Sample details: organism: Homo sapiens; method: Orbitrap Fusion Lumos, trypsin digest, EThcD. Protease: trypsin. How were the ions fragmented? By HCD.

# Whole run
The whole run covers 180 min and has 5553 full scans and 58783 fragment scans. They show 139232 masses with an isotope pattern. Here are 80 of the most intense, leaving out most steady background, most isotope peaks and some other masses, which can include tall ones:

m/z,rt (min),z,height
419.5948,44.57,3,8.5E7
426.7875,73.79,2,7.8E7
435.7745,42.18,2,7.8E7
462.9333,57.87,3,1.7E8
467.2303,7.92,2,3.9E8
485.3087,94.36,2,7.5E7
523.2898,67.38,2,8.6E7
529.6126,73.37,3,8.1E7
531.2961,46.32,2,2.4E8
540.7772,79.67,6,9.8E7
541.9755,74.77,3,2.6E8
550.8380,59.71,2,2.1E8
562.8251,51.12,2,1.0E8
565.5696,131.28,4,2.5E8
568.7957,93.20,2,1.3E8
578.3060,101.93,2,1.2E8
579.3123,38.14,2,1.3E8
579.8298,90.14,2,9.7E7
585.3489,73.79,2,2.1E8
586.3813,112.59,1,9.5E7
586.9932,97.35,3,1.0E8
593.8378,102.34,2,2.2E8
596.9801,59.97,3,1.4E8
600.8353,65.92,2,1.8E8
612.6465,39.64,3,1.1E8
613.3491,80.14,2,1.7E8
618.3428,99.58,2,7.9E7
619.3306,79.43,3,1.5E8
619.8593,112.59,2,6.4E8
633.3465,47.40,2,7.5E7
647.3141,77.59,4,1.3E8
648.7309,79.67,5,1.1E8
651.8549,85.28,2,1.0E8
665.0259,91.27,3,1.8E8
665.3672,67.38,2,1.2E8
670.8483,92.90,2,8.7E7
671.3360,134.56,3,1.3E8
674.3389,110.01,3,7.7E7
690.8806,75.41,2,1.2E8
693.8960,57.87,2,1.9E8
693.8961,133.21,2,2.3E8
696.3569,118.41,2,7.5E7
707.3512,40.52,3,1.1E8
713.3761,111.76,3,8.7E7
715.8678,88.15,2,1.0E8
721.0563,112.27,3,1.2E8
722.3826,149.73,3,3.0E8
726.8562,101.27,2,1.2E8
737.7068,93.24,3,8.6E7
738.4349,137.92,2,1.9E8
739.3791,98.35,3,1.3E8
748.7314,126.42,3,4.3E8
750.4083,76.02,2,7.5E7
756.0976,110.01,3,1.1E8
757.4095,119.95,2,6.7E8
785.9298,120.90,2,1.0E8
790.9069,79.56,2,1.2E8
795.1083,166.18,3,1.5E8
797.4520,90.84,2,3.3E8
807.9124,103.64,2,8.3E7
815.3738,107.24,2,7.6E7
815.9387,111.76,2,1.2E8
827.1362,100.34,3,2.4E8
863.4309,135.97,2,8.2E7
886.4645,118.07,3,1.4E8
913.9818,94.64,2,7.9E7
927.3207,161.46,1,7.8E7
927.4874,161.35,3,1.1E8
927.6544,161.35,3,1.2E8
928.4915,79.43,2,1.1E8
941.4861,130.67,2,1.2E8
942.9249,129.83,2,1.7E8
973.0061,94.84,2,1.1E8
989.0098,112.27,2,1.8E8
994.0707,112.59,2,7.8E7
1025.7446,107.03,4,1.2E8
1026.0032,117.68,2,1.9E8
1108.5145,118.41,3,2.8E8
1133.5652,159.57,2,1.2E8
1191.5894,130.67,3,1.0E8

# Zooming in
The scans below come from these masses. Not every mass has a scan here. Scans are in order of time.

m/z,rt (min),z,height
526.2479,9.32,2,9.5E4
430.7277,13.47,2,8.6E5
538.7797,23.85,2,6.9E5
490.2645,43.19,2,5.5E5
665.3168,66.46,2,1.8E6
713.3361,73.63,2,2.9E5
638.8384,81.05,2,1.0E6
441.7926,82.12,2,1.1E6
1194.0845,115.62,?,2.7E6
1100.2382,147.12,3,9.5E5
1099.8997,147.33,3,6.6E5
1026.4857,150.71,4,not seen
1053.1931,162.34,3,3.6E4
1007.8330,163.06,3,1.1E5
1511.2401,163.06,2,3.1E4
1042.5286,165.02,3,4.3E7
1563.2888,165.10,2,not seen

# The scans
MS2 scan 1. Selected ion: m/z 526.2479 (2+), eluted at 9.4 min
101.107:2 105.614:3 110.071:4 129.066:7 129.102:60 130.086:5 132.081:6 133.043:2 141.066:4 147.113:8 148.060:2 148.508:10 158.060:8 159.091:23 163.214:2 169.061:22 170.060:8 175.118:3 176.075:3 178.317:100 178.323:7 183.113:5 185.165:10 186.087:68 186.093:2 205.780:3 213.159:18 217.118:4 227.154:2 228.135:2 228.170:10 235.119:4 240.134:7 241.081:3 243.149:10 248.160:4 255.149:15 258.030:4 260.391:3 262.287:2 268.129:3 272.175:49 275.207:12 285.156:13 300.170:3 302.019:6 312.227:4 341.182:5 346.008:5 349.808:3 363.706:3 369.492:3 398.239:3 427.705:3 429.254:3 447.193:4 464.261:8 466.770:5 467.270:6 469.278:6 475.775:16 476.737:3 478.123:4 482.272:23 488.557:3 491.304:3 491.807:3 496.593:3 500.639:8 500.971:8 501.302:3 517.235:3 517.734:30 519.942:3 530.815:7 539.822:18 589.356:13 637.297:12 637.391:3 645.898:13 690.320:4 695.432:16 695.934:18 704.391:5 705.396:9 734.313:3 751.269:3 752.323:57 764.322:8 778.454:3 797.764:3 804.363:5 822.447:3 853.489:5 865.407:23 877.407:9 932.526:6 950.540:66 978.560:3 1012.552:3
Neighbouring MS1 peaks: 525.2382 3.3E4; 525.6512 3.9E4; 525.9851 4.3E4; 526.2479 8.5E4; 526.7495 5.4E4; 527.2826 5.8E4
Ion assignments:
- 101.107: imm. K
- 129.102: y1-H2O
- 130.086: y1-NH3
- 133.043: imm. C(cam)
- 147.113: y1
- 159.091: imm. W
- 272.175: a2
- 275.207: y2
- 300.170: b2
- 478.123: DC(+57.02)SD internal
- 517.734: p-NH3++
- 637.297: y5
- 734.313: y6-H2O
- 752.323: y6
- 865.407: y7
Rank 1: WIDC(+57.02)SDKK
P(correct): 70%
Likely also present: GQVLVKPGSVKPHTK, charge 3, m/z 525.65; its peaks: b2 186.087, y2 248.160, b3 285.156, b4 398.239, y4 482.272, y8 853.489, y9 950.540

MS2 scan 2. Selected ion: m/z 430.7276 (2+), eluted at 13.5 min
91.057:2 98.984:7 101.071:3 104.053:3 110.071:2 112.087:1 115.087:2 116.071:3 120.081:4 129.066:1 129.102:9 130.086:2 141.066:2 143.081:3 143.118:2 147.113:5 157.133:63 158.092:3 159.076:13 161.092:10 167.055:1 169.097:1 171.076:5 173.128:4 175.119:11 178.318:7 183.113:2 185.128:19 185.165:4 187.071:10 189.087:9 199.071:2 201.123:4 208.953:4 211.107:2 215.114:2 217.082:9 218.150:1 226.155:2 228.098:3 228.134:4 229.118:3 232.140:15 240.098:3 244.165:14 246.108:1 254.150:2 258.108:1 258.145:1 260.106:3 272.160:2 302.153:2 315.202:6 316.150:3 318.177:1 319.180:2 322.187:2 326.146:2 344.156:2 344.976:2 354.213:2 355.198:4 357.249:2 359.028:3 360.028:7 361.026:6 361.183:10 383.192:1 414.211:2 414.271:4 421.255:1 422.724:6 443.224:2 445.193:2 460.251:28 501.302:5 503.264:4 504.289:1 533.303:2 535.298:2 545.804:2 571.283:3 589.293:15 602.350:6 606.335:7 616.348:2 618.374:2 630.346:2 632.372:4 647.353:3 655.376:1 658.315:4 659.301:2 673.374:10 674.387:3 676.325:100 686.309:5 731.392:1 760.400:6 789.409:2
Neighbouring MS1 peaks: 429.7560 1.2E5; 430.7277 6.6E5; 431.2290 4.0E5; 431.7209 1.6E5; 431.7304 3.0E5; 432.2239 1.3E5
Ion assignments:
- 112.087: imm. R-NH3
- 157.133: a2
- 158.092: y1-NH3
- 159.076: EG-CO internal
- 173.128: LS-CO internal
- 175.119: y1
- 183.113: LS-H2O internal
- 185.128: b2
- 187.071: EG internal
- 189.087: SE-CO internal
- 199.071: SE-H2O internal
- 201.123: LS internal
- 211.107: EV-H2O internal
- 215.114: y2-NH3
- 217.082: SE internal
- 229.118: EV internal
- 232.140: y2
- 244.165: a3
- 254.150: b3-H2O
- 272.160: b3
- 316.150: SEV internal
- 344.156: y3-NH3
- 361.183: y3
- 383.192: b4-H2O
- 443.224: y4-NH3
- 445.193: SEVE internal
- 460.251: y4
- 571.283: y5-H2O
- 589.293: y5
- 658.315: y6-H2O
- 659.301: y6-NH3
- 676.325: y6
- 789.409: y7
Rank 1: ALSEVEGR
P(correct): 99%

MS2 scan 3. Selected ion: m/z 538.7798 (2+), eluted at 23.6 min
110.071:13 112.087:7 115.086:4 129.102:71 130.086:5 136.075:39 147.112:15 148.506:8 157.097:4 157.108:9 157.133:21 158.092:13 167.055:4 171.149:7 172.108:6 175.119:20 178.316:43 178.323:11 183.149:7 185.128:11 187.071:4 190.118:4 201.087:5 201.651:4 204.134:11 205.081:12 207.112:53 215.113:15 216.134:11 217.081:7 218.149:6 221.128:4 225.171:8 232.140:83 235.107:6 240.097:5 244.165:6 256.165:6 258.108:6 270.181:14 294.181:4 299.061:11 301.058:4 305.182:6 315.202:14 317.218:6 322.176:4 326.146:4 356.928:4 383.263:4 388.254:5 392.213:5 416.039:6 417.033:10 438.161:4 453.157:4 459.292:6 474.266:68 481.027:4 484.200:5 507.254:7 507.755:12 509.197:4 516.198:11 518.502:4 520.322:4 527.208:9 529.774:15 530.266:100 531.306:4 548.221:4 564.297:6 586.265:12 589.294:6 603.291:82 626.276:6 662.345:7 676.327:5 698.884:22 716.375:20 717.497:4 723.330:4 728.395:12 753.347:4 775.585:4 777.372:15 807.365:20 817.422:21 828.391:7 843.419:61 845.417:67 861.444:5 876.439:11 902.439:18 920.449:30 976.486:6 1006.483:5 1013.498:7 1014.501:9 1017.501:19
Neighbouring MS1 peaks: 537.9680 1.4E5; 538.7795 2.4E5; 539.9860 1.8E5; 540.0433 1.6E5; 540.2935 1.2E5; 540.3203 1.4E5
Ion assignments:
- 112.087: imm. R-NH3
- 157.108: y1-H2O
- 158.092: y1-NH3
- 175.119: y1
- 187.071: EG internal
- 215.113: y2-NH3
- 232.140: y2
- 474.266: y4
- 529.774: p-H2O++
- 530.266: p-NH3++
- 586.265: b5-NH3
- 589.294: y5
- 603.291: b5
- 676.327: y6
- 716.375: b6
- 807.365: y7
- 817.422: a7
- 828.391: b7-NH3
- 845.417: b7
- 902.439: b8
- 920.449: y8
Rank 1: RLMSDLEGR
P(correct): 95%

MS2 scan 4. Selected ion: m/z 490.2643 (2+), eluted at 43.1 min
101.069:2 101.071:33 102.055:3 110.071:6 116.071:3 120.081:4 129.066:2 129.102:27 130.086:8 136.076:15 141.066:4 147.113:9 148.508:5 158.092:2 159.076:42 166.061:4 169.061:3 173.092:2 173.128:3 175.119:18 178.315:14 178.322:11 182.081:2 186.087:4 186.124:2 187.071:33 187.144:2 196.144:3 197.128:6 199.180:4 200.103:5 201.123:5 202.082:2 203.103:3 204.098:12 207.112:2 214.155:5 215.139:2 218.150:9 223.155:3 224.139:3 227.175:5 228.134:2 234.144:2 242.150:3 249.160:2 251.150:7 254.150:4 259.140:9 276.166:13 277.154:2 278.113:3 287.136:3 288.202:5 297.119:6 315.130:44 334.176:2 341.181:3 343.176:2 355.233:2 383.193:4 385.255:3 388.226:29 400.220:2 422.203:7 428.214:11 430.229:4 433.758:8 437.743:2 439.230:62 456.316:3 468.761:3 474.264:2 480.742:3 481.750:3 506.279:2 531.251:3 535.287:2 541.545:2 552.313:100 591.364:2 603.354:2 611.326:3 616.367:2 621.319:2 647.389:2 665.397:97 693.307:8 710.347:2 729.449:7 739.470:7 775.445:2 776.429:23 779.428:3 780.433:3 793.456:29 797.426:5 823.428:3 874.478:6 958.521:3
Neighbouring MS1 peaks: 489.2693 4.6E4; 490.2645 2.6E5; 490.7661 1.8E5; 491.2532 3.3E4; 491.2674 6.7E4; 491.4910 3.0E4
Ion assignments:
- 101.071: imm. Q
- 136.076: imm. Y
- 158.092: y1-NH3
- 159.076: a2
- 169.061: b2-H2O
- 175.119: y1
- 187.071: b2
- 199.180: LI-CO internal
- 200.103: AQ internal
- 214.155: QL-CO internal
- 227.175: LI internal
- 242.150: QL internal
- 249.160: IY-CO internal
- 259.140: y2-NH3
- 276.166: y2
- 277.154: IY internal
- 287.136: a3
- 297.119: b3-H2O
- 315.130: b3
- 355.233: QLI internal
- 388.226: y6-H2O++
- 400.220: a4
- 422.203: y3-NH3
- 428.214: b4
- 439.230: y3
- 481.750: p-NH3++
- 535.287: y4-NH3
- 552.313: y4
- 647.389: y5-H2O
- 665.397: y5
- 775.445: y6-H2O
- 776.429: y6-NH3
- 793.456: y6
Rank 1: DAQLIYTR
P(correct): 99%

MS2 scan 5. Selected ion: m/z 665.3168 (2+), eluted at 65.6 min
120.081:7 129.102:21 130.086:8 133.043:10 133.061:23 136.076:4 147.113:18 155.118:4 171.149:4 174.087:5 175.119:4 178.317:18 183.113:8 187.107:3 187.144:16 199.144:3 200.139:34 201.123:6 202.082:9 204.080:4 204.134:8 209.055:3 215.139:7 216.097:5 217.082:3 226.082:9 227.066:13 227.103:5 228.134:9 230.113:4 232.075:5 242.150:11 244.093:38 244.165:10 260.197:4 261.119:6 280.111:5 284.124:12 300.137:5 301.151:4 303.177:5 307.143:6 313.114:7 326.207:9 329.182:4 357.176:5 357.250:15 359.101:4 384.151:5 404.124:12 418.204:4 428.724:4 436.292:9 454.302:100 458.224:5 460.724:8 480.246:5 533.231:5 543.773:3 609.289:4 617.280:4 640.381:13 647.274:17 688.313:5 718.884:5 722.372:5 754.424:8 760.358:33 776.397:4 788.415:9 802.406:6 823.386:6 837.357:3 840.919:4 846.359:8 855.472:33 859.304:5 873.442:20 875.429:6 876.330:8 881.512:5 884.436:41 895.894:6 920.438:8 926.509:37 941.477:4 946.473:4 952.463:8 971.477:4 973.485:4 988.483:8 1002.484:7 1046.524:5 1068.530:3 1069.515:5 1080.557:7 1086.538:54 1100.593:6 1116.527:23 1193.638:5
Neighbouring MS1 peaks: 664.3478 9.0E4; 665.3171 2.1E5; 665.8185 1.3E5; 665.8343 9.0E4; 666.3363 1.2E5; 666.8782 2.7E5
Ion assignments:
- 129.102: y1-H2O
- 130.086: y1-NH3
- 133.043: imm. C(cam)
- 147.113: y1
- 216.097: a2
- 226.082: b2-H2O
- 227.066: b2-NH3
- 244.093: b2
- 260.197: y2
- 357.250: y3
- 404.124: b3
- 436.292: y4-H2O
- 454.302: y4
- 543.773: y9++
- 640.381: y5
- 754.424: y6
- 855.472: y7
- 859.304: b7-NH3
- 876.330: b7
- 926.509: y8
- 1068.530: y9-H2O
- 1069.515: y9-NH3
- 1086.538: y9
Rank 1: DQC(+57.02)ATNWPPLK
P(correct): 99%

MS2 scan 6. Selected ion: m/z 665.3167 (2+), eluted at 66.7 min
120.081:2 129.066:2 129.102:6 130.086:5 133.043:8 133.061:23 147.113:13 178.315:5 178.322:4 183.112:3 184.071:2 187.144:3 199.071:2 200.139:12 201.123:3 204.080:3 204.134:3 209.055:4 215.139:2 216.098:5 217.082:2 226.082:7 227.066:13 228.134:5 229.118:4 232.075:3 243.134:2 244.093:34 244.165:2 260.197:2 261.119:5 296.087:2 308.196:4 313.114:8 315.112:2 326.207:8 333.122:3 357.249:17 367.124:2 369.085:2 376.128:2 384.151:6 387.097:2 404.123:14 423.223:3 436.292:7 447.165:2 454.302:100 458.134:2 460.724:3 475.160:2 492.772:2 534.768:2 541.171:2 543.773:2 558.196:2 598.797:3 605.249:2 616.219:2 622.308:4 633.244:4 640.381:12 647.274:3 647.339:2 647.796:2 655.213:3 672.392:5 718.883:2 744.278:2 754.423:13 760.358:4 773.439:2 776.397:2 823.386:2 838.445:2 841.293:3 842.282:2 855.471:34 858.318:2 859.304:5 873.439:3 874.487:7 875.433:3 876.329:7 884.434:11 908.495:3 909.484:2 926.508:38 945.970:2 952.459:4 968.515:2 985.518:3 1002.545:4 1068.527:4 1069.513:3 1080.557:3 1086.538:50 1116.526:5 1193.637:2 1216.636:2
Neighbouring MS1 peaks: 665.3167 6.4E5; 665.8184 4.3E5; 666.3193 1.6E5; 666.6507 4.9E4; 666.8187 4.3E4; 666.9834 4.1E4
Same precursor as scan 5. Shared peaks include that scan's y3, y4, y5, y6, y7, y8, y9 and y9++.
Ion assignments:
- 129.102: y1-H2O
- 130.086: y1-NH3
- 133.043: imm. C(cam)
- 147.113: y1
- 204.080: C(+57.02)A-CO internal
- 216.098: a2
- 226.082: b2-H2O
- 227.066: b2-NH3
- 232.075: C(+57.02)A internal
- 244.093: b2
- 260.197: y2
- 308.196: PPL internal
- 315.112: C(+57.02)AT-H2O internal
- 333.122: C(+57.02)AT internal
- 357.249: y3
- 376.128: a3
- 387.097: b3-NH3
- 404.123: b3
- 436.292: y4-H2O
- 447.165: a4
- 454.302: y4
- 458.134: b4-NH3
- 475.160: b4
- 534.768: y9-H2O++
- 543.773: y9++
- 558.196: b5-H2O
- 598.797: y10-H2O++
- 640.381: y5
- 754.423: y6
- 838.445: y7-NH3
- 855.471: y7
- 858.318: b7-H2O
- 859.304: b7-NH3
- 876.329: b7
- 908.495: y8-H2O
- 909.484: y8-NH3
- 926.508: y8
- 1068.527: y9-H2O
- 1069.513: y9-NH3
- 1086.538: y9
Rank 1: DQC(+57.02)ATNWPPLK
P(correct): 99%
Likely also present: IDVQTTPLSEVK, charge 2, m/z 665.37; its peaks: b2 229.118, y6 672.392, y7 773.439, y8 874.487, y9 1002.545, y11 1216.636

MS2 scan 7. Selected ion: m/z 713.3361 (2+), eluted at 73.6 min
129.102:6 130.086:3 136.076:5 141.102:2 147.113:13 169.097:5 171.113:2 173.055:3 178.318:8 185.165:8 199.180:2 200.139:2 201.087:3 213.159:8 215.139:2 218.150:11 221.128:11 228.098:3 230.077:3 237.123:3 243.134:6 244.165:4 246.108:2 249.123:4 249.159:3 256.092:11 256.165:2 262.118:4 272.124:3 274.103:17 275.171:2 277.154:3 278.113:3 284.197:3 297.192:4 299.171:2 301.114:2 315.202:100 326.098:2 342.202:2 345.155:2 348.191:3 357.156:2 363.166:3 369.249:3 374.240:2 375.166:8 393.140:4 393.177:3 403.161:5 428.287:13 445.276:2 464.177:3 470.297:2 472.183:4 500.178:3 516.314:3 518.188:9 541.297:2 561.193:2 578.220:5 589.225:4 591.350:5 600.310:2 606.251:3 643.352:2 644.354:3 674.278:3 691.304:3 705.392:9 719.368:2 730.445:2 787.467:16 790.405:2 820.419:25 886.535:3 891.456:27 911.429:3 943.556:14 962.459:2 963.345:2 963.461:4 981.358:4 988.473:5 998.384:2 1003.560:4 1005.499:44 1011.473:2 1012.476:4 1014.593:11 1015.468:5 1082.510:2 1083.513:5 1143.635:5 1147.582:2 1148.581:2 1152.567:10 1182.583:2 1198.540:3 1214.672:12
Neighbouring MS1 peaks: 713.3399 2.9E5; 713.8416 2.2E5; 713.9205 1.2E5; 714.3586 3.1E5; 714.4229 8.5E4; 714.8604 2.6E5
Ion assignments:
- 129.102: y1-H2O
- 130.086: y1-NH3
- 136.076: imm. Y
- 141.102: PA-CO internal
- 147.113: y1
- 169.097: PA internal
- 173.055: b2
- 200.139: y2-H2O
- 218.150: y2
- 221.128: TF-CO internal
- 230.077: DN internal
- 246.108: a3
- 249.123: TF internal
- 249.159: YL-CO internal
- 256.092: b3-H2O
- 262.118: FN internal
- 274.103: b3
- 277.154: YL internal
- 278.113: NY internal
- 297.192: y3-H2O
- 301.114: NAD internal
- 315.202: y3
- 345.155: TFN-H2O internal
- 363.166: TFN internal
- 393.140: DNY internal
- 403.161: b4-H2O
- 428.287: y4
- 464.177: ADNY internal
- 518.188: b5-NH3
- 589.225: b6-NH3
- 591.350: y5
- 606.251: b6
- 705.392: y6
- 820.419: y7
- 891.456: y8
- 981.358: b9-NH3
- 988.473: y9-NH3
- 998.384: b9
- 1005.499: y9
- 1152.567: y10
Rank 1: GDTFNADNYLPAK
P(correct): 99%

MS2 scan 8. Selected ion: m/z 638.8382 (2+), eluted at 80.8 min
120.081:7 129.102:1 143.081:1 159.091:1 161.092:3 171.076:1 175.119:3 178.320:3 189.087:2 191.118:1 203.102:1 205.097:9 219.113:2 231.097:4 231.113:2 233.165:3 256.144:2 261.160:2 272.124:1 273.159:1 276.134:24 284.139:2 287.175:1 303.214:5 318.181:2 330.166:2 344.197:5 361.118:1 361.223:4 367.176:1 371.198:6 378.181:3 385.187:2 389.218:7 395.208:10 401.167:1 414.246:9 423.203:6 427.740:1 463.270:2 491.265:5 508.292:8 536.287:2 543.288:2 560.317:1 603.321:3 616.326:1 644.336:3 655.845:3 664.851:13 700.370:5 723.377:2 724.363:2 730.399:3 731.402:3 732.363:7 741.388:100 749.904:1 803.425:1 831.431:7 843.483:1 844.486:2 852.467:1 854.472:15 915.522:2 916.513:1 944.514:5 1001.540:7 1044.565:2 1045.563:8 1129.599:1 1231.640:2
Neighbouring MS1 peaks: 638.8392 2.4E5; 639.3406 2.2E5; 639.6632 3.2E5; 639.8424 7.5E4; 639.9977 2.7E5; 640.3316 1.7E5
Ion assignments:
- 120.081: imm. F
- 143.081: AA internal
- 175.119: y1
- 191.118: AF-CO internal
- 203.102: TE-CO internal
- 205.097: b2
- 219.113: AF internal
- 231.097: TE internal
- 233.165: FL-CO internal
- 261.160: FL internal
- 276.134: b3
- 371.198: y7++
- 389.218: GAFL internal
- 395.208: a4
- 414.246: y4
- 423.203: b4
- 427.740: y8++
- 508.292: a5
- 536.287: b5
- 543.288: y5
- 644.336: y6
- 723.377: y7-H2O
- 724.363: y7-NH3
- 741.388: y7
- 854.472: y8
- 1001.540: y9
- 1129.599: y11
Rank 1: FGAFLPTEPAAR
P(correct): 99%

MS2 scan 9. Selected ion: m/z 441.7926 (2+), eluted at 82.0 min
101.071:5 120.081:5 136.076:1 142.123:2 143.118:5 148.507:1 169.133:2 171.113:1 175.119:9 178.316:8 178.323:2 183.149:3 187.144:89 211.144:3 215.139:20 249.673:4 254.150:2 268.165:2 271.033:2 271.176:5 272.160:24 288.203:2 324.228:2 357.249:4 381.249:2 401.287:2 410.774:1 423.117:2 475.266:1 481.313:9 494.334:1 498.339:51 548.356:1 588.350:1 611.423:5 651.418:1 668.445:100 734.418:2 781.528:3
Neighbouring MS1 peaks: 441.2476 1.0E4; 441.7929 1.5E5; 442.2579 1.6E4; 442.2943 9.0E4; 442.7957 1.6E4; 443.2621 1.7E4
Ion assignments:
- 143.118: LG-CO internal
- 171.113: LG internal
- 175.119: y1
- 183.149: LP-CO internal
- 187.144: a2
- 211.144: LP internal
- 215.139: b2
- 249.673: y4++
- 254.150: b3-H2O
- 268.165: GLP internal
- 271.176: y2-NH3
- 272.160: b3
- 288.203: y2
- 324.228: LPI internal
- 381.249: LGLP internal
- 401.287: y3
- 481.313: y4-NH3
- 498.339: y4
- 611.423: y5
- 651.418: y6-NH3
- 668.445: y6
- 781.528: y7
Rank 1: TLGLPIIR
P(correct): 99%

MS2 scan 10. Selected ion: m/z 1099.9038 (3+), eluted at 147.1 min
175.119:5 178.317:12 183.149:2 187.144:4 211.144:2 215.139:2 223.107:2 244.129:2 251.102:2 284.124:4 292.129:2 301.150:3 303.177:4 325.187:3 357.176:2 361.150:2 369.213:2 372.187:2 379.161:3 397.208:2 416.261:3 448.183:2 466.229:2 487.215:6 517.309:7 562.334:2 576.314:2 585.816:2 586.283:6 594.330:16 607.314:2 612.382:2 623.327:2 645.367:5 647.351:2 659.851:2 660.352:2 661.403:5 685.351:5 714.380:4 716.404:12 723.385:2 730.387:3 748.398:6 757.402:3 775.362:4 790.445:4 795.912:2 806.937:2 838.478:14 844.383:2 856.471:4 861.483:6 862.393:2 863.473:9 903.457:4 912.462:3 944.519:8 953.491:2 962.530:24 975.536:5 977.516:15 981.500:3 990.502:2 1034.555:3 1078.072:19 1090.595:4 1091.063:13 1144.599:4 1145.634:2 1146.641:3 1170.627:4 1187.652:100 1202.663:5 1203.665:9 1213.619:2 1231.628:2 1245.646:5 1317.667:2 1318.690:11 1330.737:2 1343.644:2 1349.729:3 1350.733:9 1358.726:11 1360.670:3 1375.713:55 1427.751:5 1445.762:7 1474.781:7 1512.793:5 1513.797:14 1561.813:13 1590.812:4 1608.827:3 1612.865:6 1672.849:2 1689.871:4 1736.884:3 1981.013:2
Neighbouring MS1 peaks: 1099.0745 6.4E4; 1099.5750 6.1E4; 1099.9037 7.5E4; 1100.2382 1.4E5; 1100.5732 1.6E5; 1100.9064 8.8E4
Ion assignments:
- 175.119: y1
- 183.149: LP-CO internal
- 187.144: a2
- 211.144: LP internal
- 215.139: b2
- 223.107: SY-CO internal
- 244.129: SVG internal
- 251.102: SY internal
- 284.124: PEG internal
- 292.129: YQ internal
- 301.150: AQT internal
- 303.177: y2
- 325.187: PLN internal
- 361.150: SYQ-H2O internal
- 372.187: QSVG internal
- 379.161: SYQ internal
- 397.208: PEGL internal
- 416.261: y3
- 517.309: y4
- 562.334: b5
- 576.314: PLHVE internal
- 585.816: b11-H2O++
- 594.330: y10++
- 623.327: b12++
- 645.367: y5
- 647.351: PLHVEA internal
- 659.851: y11++
- 660.352: y11++ isotope
- 661.403: b6
- 714.380: b14-H2O++
- 716.404: y6
- 723.385: b14++
- 790.445: b7
- 795.912: b15-H2O++
- 861.483: b8
- 863.473: y7
- 903.457: b17-H2O++
- 912.462: b17++
- 944.519: b9-H2O
- 953.491: b18-NH3++
- 962.530: b9
- 977.516: y8
- 981.500: b19-H2O++
- 990.502: b19++
- 1090.595: y9
- 1187.652: y10
- 1245.646: b12
- 1318.690: y11
- 1330.737: a13
- 1358.726: b13
- 1375.713: y12
- 1427.751: b14-H2O
- 1445.762: b14
- 1474.781: y13
- 1561.813: y14
- 1590.812: b15-H2O
- 1608.827: b15
- 1672.849: y15-NH3
- 1689.871: y15
- 1736.884: b16
Rank 1: TLPLHVEATPEGLSYQSVGMPLNFAQTLQR
P(correct): 99%

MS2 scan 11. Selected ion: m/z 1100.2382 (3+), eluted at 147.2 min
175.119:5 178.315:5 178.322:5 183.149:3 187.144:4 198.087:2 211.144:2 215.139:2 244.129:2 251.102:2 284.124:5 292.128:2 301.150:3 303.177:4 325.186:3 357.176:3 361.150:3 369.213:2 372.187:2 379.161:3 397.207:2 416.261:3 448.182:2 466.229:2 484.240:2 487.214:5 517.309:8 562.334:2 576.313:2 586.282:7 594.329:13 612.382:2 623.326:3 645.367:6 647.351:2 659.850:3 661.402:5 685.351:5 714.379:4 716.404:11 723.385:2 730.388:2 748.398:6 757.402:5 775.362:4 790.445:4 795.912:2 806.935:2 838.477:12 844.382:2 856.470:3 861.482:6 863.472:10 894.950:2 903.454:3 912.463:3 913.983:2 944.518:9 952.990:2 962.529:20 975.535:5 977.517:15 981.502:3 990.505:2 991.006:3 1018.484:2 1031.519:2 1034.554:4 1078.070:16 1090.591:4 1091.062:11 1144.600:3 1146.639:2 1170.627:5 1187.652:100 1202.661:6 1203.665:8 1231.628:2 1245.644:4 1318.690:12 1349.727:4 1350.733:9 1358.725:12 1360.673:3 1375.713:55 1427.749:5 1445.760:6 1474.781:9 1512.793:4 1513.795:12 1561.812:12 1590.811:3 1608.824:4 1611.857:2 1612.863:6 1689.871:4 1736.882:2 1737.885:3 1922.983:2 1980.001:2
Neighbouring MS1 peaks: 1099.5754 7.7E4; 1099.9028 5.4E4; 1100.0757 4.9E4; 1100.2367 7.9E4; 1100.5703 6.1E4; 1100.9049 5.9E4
Ion assignments:
- 175.119: y1
- 183.149: LP-CO internal
- 187.144: a2
- 211.144: LP internal
- 215.139: b2
- 244.129: SVG internal
- 251.102: SY internal
- 284.124: PEG internal
- 292.128: YQ internal
- 301.150: AQT internal
- 303.177: y2
- 325.186: PLN internal
- 361.150: SYQ-H2O internal
- 372.187: QSVG internal
- 379.161: SYQ internal
- 397.207: PEGL internal
- 416.261: y3
- 484.240: PEGLS internal
- 517.309: y4
- 562.334: b5
- 576.313: PLHVE internal
- 594.329: y10++
- 623.326: b12++
- 645.367: y5
- 647.351: PLHVEA internal
- 659.850: y11++
- 661.402: b6
- 714.379: b14-H2O++
- 716.404: y6
- 723.385: b14++
- 790.445: b7
- 795.912: b15-H2O++
- 861.482: b8
- 863.472: y7
- 903.454: b17-H2O++
- 912.463: b17++
- 944.518: b9-H2O
- 952.990: b18-H2O++
- 962.529: b9
- 977.517: y8
- 981.502: b19-H2O++
- 990.505: b19++
- 991.006: b19++ isotope
- 1090.591: y9
- 1187.652: y10
- 1245.644: b12
- 1318.690: y11
- 1358.725: b13
- 1375.713: y12
- 1427.749: b14-H2O
- 1445.760: b14
- 1474.781: y13
- 1561.812: y14
- 1590.811: b15-H2O
- 1608.824: b15
- 1689.871: y15
- 1736.882: b16
- 1737.885: b16 isotope
- 1922.983: b18
- 1980.001: b19
Rank 1: TLPLHVEATPEGLSYQSVGMPLNFAQTLQR via the M+1 peak
P(correct): 99%

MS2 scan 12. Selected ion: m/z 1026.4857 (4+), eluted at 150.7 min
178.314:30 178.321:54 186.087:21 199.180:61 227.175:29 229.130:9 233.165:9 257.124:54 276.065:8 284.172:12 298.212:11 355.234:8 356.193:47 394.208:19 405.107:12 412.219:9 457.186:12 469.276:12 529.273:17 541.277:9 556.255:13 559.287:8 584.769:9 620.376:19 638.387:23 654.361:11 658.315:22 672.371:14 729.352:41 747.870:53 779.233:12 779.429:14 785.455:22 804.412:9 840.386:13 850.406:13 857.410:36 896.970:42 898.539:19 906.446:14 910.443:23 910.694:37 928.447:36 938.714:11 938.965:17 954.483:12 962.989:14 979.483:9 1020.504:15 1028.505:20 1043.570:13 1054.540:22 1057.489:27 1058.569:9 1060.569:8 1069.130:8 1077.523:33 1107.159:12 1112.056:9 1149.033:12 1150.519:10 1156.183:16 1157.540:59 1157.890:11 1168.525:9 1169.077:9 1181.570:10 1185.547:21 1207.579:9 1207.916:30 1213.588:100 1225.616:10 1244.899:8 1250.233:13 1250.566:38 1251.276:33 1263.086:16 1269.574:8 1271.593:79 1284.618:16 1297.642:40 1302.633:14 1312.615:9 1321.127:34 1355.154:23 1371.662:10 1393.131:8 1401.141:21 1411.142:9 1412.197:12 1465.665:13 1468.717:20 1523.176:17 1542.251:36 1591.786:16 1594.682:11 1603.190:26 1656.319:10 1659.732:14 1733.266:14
Ion assignments:
- 199.180: a2
- 227.175: b2
- 276.065: C(+57.02)D internal
- 284.172: y2
- 298.212: b3
- 355.234: b4
- 405.107: C(+57.02)DE internal
- 529.273: y5
- 584.769: y11-NH3++
- 620.376: b7-H2O
- 638.387: b7
- 658.315: y6
- 729.352: y7
- 785.455: b8
- 840.386: y8-NH3
- 857.410: y8
- 898.539: b9
- 906.446: y16++
- 910.443: y9-H2O
- 928.447: y9
- 954.483: y17-NH3++
- 962.989: y17++
- 1020.504: y18++
- 1057.489: y10
- 1058.569: b10
- 1069.130: y27+++
- 1077.523: y19++
- 1149.033: y20-NH3++
- 1157.540: y20++
- 1168.525: y11-NH3
- 1185.547: y11
- 1250.233: y32+++
- 1250.566: y32+++ isotope
- 1263.086: y22-NH3++
- 1271.593: y22++
- 1284.618: y12
- 1302.633: b12
- 1312.615: y23-NH3++
- 1321.127: y23++
- 1401.141: y24++
- 1465.665: y25++
- 1523.176: y26++
- 1594.682: y27-NH3++
- 1603.190: y27++
- 1659.732: y28++
- 1733.266: y29++
Rank 1: LIAGPSVFIC(+57.02)DEC(+57.02)VDLC(+57.02)NDIIREEVQEAQAESSAHK
P(correct): 99%

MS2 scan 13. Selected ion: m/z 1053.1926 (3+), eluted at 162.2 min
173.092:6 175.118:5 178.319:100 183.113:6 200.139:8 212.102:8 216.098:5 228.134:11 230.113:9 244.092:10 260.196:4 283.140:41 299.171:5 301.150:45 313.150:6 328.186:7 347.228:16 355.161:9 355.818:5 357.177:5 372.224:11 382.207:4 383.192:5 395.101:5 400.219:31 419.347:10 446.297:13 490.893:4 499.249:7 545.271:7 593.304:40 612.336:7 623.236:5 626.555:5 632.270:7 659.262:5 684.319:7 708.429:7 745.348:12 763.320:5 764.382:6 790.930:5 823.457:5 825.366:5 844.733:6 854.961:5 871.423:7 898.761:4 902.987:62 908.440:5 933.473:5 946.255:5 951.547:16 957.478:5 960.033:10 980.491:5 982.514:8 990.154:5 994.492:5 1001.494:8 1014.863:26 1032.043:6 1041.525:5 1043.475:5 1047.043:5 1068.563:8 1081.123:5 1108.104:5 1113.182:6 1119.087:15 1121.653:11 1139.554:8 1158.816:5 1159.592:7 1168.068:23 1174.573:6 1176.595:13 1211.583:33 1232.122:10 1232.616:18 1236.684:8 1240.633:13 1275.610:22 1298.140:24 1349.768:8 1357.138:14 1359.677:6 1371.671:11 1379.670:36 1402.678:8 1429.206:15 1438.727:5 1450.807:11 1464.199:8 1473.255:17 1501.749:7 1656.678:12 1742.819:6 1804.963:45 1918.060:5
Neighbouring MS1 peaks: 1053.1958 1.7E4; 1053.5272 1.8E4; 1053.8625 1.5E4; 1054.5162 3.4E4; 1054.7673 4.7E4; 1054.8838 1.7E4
Ion assignments:
- 173.092: b2
- 200.139: QV-CO internal
- 212.102: TQ-H2O internal
- 216.098: DQ-CO internal
- 228.134: QV internal
- 230.113: TQ internal
- 244.092: DQ internal
- 260.196: y2
- 283.140: b3-H2O
- 301.150: b3
- 347.228: y3
- 355.161: PQE internal
- 372.224: a4
- 382.207: b4-H2O
- 383.192: b4-NH3
- 400.219: b4
- 446.297: y4
- 545.271: b5-H2O
- 684.319: PQETLD internal
- 708.429: y6
- 823.457: y7
- 902.987: y16++
- 951.547: y8
- 1068.563: y18++
- 1119.087: y19++
- 1121.653: y10
- 1168.068: b20++
- 1176.595: y20++
- 1232.122: y21-NH3++
- 1232.616: y21-NH3++ isotope
- 1236.684: y11
- 1240.633: y21++
- 1298.140: y22++
- 1349.768: y12
- 1379.670: y23++
- 1429.206: y24++
- 1450.807: y13
- 1804.963: y16
- 1918.060: y17
Rank 1: ATQVYDQDTW(+31.99)LPQETLDAVKDYVVSIK
P(correct): 90%

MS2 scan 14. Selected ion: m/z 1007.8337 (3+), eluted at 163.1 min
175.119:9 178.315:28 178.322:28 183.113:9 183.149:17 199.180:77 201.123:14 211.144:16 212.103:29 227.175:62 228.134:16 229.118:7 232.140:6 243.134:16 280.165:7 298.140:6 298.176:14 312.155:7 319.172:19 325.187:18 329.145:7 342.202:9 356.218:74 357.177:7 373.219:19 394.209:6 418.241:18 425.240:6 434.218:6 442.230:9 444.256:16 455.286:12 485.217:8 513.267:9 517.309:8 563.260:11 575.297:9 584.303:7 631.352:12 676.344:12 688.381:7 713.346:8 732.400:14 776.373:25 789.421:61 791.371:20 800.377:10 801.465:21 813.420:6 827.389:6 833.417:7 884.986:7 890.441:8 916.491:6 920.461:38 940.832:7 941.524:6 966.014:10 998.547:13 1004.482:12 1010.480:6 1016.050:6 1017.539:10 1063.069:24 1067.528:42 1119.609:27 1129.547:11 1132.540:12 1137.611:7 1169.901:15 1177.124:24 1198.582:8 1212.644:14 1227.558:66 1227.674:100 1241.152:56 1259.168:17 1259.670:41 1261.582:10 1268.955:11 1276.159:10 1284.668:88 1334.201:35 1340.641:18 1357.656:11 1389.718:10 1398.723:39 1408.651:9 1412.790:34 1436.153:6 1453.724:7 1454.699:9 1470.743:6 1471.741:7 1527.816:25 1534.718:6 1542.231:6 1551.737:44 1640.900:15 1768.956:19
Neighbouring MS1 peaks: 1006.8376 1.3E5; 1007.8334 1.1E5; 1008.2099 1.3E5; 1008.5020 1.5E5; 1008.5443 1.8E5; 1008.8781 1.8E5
Ion assignments:
- 175.119: y1
- 232.140: y2
- 319.172: y3
- 325.187: LPN internal
- 329.145: b4-H2O
- 342.202: LLD internal
- 418.241: y4
- 442.230: b5-H2O
- 485.217: PNIC(+57.02) internal
- 513.267: b6-H2O
- 517.309: y5
- 584.303: b7-H2O
- 631.352: y6
- 732.400: y7
- 776.373: y14++
- 789.421: y8
- 827.389: b9-H2O
- 920.461: y9
- 1067.528: y10
- 1129.547: b12
- 1227.558: y11
- 1340.641: y12
- 1357.656: b14
- 1453.724: b15-NH3
- 1454.699: y13
- 1470.743: b15
- 1471.741: b15 isotope
- 1534.718: y14-NH3
- 1551.737: y14
Rank 1: SASTLAADQGNLLDLPNIC(+57.02)FMGTNVVSGR
P(correct): 99%
Likely also present: IIEVSGADIENIQLDGKPLTDLLMAPTR, charge 3, m/z 1008.21; its peaks: b2 227.175, b3 356.218, y3 373.219, y4 444.256, b4 455.286, y5 575.297, y6 688.381, y7 801.465, y8 916.491, y9 1017.539, y11 1227.674, y13 1412.790, y14 1527.816, y15 1640.900, y16 1768.956

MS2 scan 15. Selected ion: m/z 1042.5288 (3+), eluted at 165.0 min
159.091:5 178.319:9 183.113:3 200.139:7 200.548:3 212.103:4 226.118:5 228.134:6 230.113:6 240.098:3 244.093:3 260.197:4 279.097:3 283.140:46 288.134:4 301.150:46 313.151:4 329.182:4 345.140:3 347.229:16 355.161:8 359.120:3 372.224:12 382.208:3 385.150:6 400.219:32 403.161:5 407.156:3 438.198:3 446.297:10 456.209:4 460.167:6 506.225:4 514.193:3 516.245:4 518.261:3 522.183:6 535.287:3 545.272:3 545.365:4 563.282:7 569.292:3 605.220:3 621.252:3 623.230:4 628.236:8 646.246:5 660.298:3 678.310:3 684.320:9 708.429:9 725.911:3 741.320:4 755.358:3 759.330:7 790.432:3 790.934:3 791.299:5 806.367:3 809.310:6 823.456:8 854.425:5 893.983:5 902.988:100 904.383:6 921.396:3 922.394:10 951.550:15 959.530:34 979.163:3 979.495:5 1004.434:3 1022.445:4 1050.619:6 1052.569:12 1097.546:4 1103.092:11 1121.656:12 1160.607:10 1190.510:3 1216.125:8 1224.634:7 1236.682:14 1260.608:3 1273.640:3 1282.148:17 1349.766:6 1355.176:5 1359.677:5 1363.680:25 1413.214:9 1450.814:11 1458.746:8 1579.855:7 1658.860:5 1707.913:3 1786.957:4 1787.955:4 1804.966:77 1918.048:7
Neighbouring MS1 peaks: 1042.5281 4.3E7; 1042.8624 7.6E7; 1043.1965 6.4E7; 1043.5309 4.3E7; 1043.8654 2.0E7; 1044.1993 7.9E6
Relative to scan 13, the neutral mass is about 31.99 Da lighter. The peaks in common include scan 13's y8, y10, y11, y12, y13, y16, y16++ and y17. Moved by the same mass, divided by the ion's charge: scan 13's y18++ to 1052.569, y19++ to 1103.092, y20++ to 1160.607, y21++ to 1224.634, y22++ to 1282.148.
Ion assignments:
- 159.091: imm. W
- 200.139: QV-CO internal
- 212.103: TQ-H2O internal
- 226.118: PQ internal
- 228.134: QV internal
- 230.113: TQ internal
- 244.093: DQ internal
- 260.197: y2
- 279.097: YD internal
- 283.140: b3-H2O
- 288.134: TW internal
- 301.150: b3
- 329.182: TQV internal
- 345.140: QDT internal
- 347.229: y3
- 355.161: PQE internal
- 359.120: DQD internal
- 372.224: a4
- 382.208: b4-H2O
- 385.150: DTW-H2O internal
- 400.219: b4
- 403.161: DTW internal
- 407.156: YDQ internal
- 446.297: y4
- 456.209: PQET internal
- 460.167: DQDT internal
- 506.225: QVYD internal
- 516.245: DTWL internal
- 522.183: YDQD internal
- 535.287: a5
- 545.272: b5-H2O
- 545.365: y5
- 563.282: b5
- 569.292: PQETL internal
- 660.298: b6-H2O
- 678.310: b6
- 684.320: PQETLD internal
- 708.429: y6
- 725.911: y13++
- 790.432: y14++
- 790.934: y14++ isotope
- 806.367: b7
- 823.456: y7
- 893.983: y16-H2O++
- 902.988: y16++
- 921.396: b8
- 951.550: y8
- 959.530: y17++
- 1004.434: b9-H2O
- 1022.445: b9
- 1050.619: y9
- 1052.569: y18++
- 1103.092: y19++
- 1121.656: y10
- 1160.607: y20++
- 1190.510: b10-H2O
- 1216.125: y21-NH3++
- 1224.634: y21++
- 1236.682: y11
- 1273.640: y22-NH3++
- 1282.148: y22++
- 1349.766: y12
- 1355.176: y23-NH3++
- 1363.680: y23++
- 1413.214: y24++
- 1450.814: y13
- 1579.855: y14
- 1707.913: y15
- 1786.957: y16-H2O
- 1787.955: y16-NH3
- 1804.966: y16
- 1918.048: y17
Rank 1: ATQVYDQDTWLPQETLDAVKDYVVSIK
P(correct): 99%

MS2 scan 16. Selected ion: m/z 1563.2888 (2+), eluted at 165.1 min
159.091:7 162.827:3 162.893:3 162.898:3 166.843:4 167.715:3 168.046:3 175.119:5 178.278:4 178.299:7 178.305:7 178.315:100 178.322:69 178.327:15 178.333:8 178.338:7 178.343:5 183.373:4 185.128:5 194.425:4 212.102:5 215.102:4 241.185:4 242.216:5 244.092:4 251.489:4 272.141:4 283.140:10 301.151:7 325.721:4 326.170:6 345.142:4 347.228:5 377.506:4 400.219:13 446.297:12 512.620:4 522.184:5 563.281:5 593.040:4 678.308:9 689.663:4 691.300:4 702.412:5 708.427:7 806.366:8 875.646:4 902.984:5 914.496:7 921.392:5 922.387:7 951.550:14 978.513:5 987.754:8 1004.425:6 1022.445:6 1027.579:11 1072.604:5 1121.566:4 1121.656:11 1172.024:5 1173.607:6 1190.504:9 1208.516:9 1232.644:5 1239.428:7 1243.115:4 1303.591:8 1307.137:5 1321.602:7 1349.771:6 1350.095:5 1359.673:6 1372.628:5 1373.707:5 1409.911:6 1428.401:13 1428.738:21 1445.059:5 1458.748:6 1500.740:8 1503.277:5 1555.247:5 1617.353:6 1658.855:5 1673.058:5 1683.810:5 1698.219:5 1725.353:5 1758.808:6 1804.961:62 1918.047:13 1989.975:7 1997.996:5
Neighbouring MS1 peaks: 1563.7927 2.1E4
The same neutral mass as scan 15, at another charge and at about the same time. Shared peaks include that scan's y4, y6, y8, y10, y12, y16, y16++ and y17.
Ion assignments:
- 159.091: imm. W
- 283.140: b3-H2O
- 301.151: b3
- 345.142: QDT internal
- 347.228: y3
- 400.219: b4
- 446.297: y4
- 522.184: YDQD internal
- 563.281: b5
- 678.308: b6
- 708.427: y6
- 806.366: b7
- 902.984: y16++
- 921.392: b8
- 951.550: y8
- 1004.425: b9-H2O
- 1022.445: b9
- 1121.656: y10
- 1190.504: b10-H2O
- 1208.516: b10
- 1303.591: b11-H2O
- 1321.602: b11
- 1349.771: y12
- 1758.808: b15-H2O
- 1804.961: y16
- 1918.047: y17
Rank 1: ATQVYDQDTWLPQETLDAVKDYVVSIK
P(correct): 99%

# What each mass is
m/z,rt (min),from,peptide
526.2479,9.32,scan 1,WIDC(+57.02)SDKK (uncertain)
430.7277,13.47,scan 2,ALSEVEGR
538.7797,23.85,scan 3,RLMSDLEGR
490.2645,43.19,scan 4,DAQLIYTR
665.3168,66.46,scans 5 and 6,DQC(+57.02)ATNWPPLK
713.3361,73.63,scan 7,GDTFNADNYLPAK
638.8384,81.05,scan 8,FGAFLPTEPAAR
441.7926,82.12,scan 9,TLGLPIIR
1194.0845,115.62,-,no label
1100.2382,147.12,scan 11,TLPLHVEATPEGLSYQSVGMPLNFAQTLQR via the M+1 peak
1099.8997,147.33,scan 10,TLPLHVEATPEGLSYQSVGMPLNFAQTLQR
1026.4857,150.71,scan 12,LIAGPSVFIC(+57.02)DEC(+57.02)VDLC(+57.02)NDIIREEVQEAQAESSAHK
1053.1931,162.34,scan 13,ATQVYDQDTW(+31.99)LPQETLDAVKDYVVSIK
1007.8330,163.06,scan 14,SASTLAADQGNLLDLPNIC(+57.02)FMGTNVVSGR
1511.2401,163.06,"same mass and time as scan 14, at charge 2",SASTLAADQGNLLDLPNIC(+57.02)FMGTNVVSGR
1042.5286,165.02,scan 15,ATQVYDQDTWLPQETLDAVKDYVVSIK
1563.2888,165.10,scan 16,ATQVYDQDTWLPQETLDAVKDYVVSIK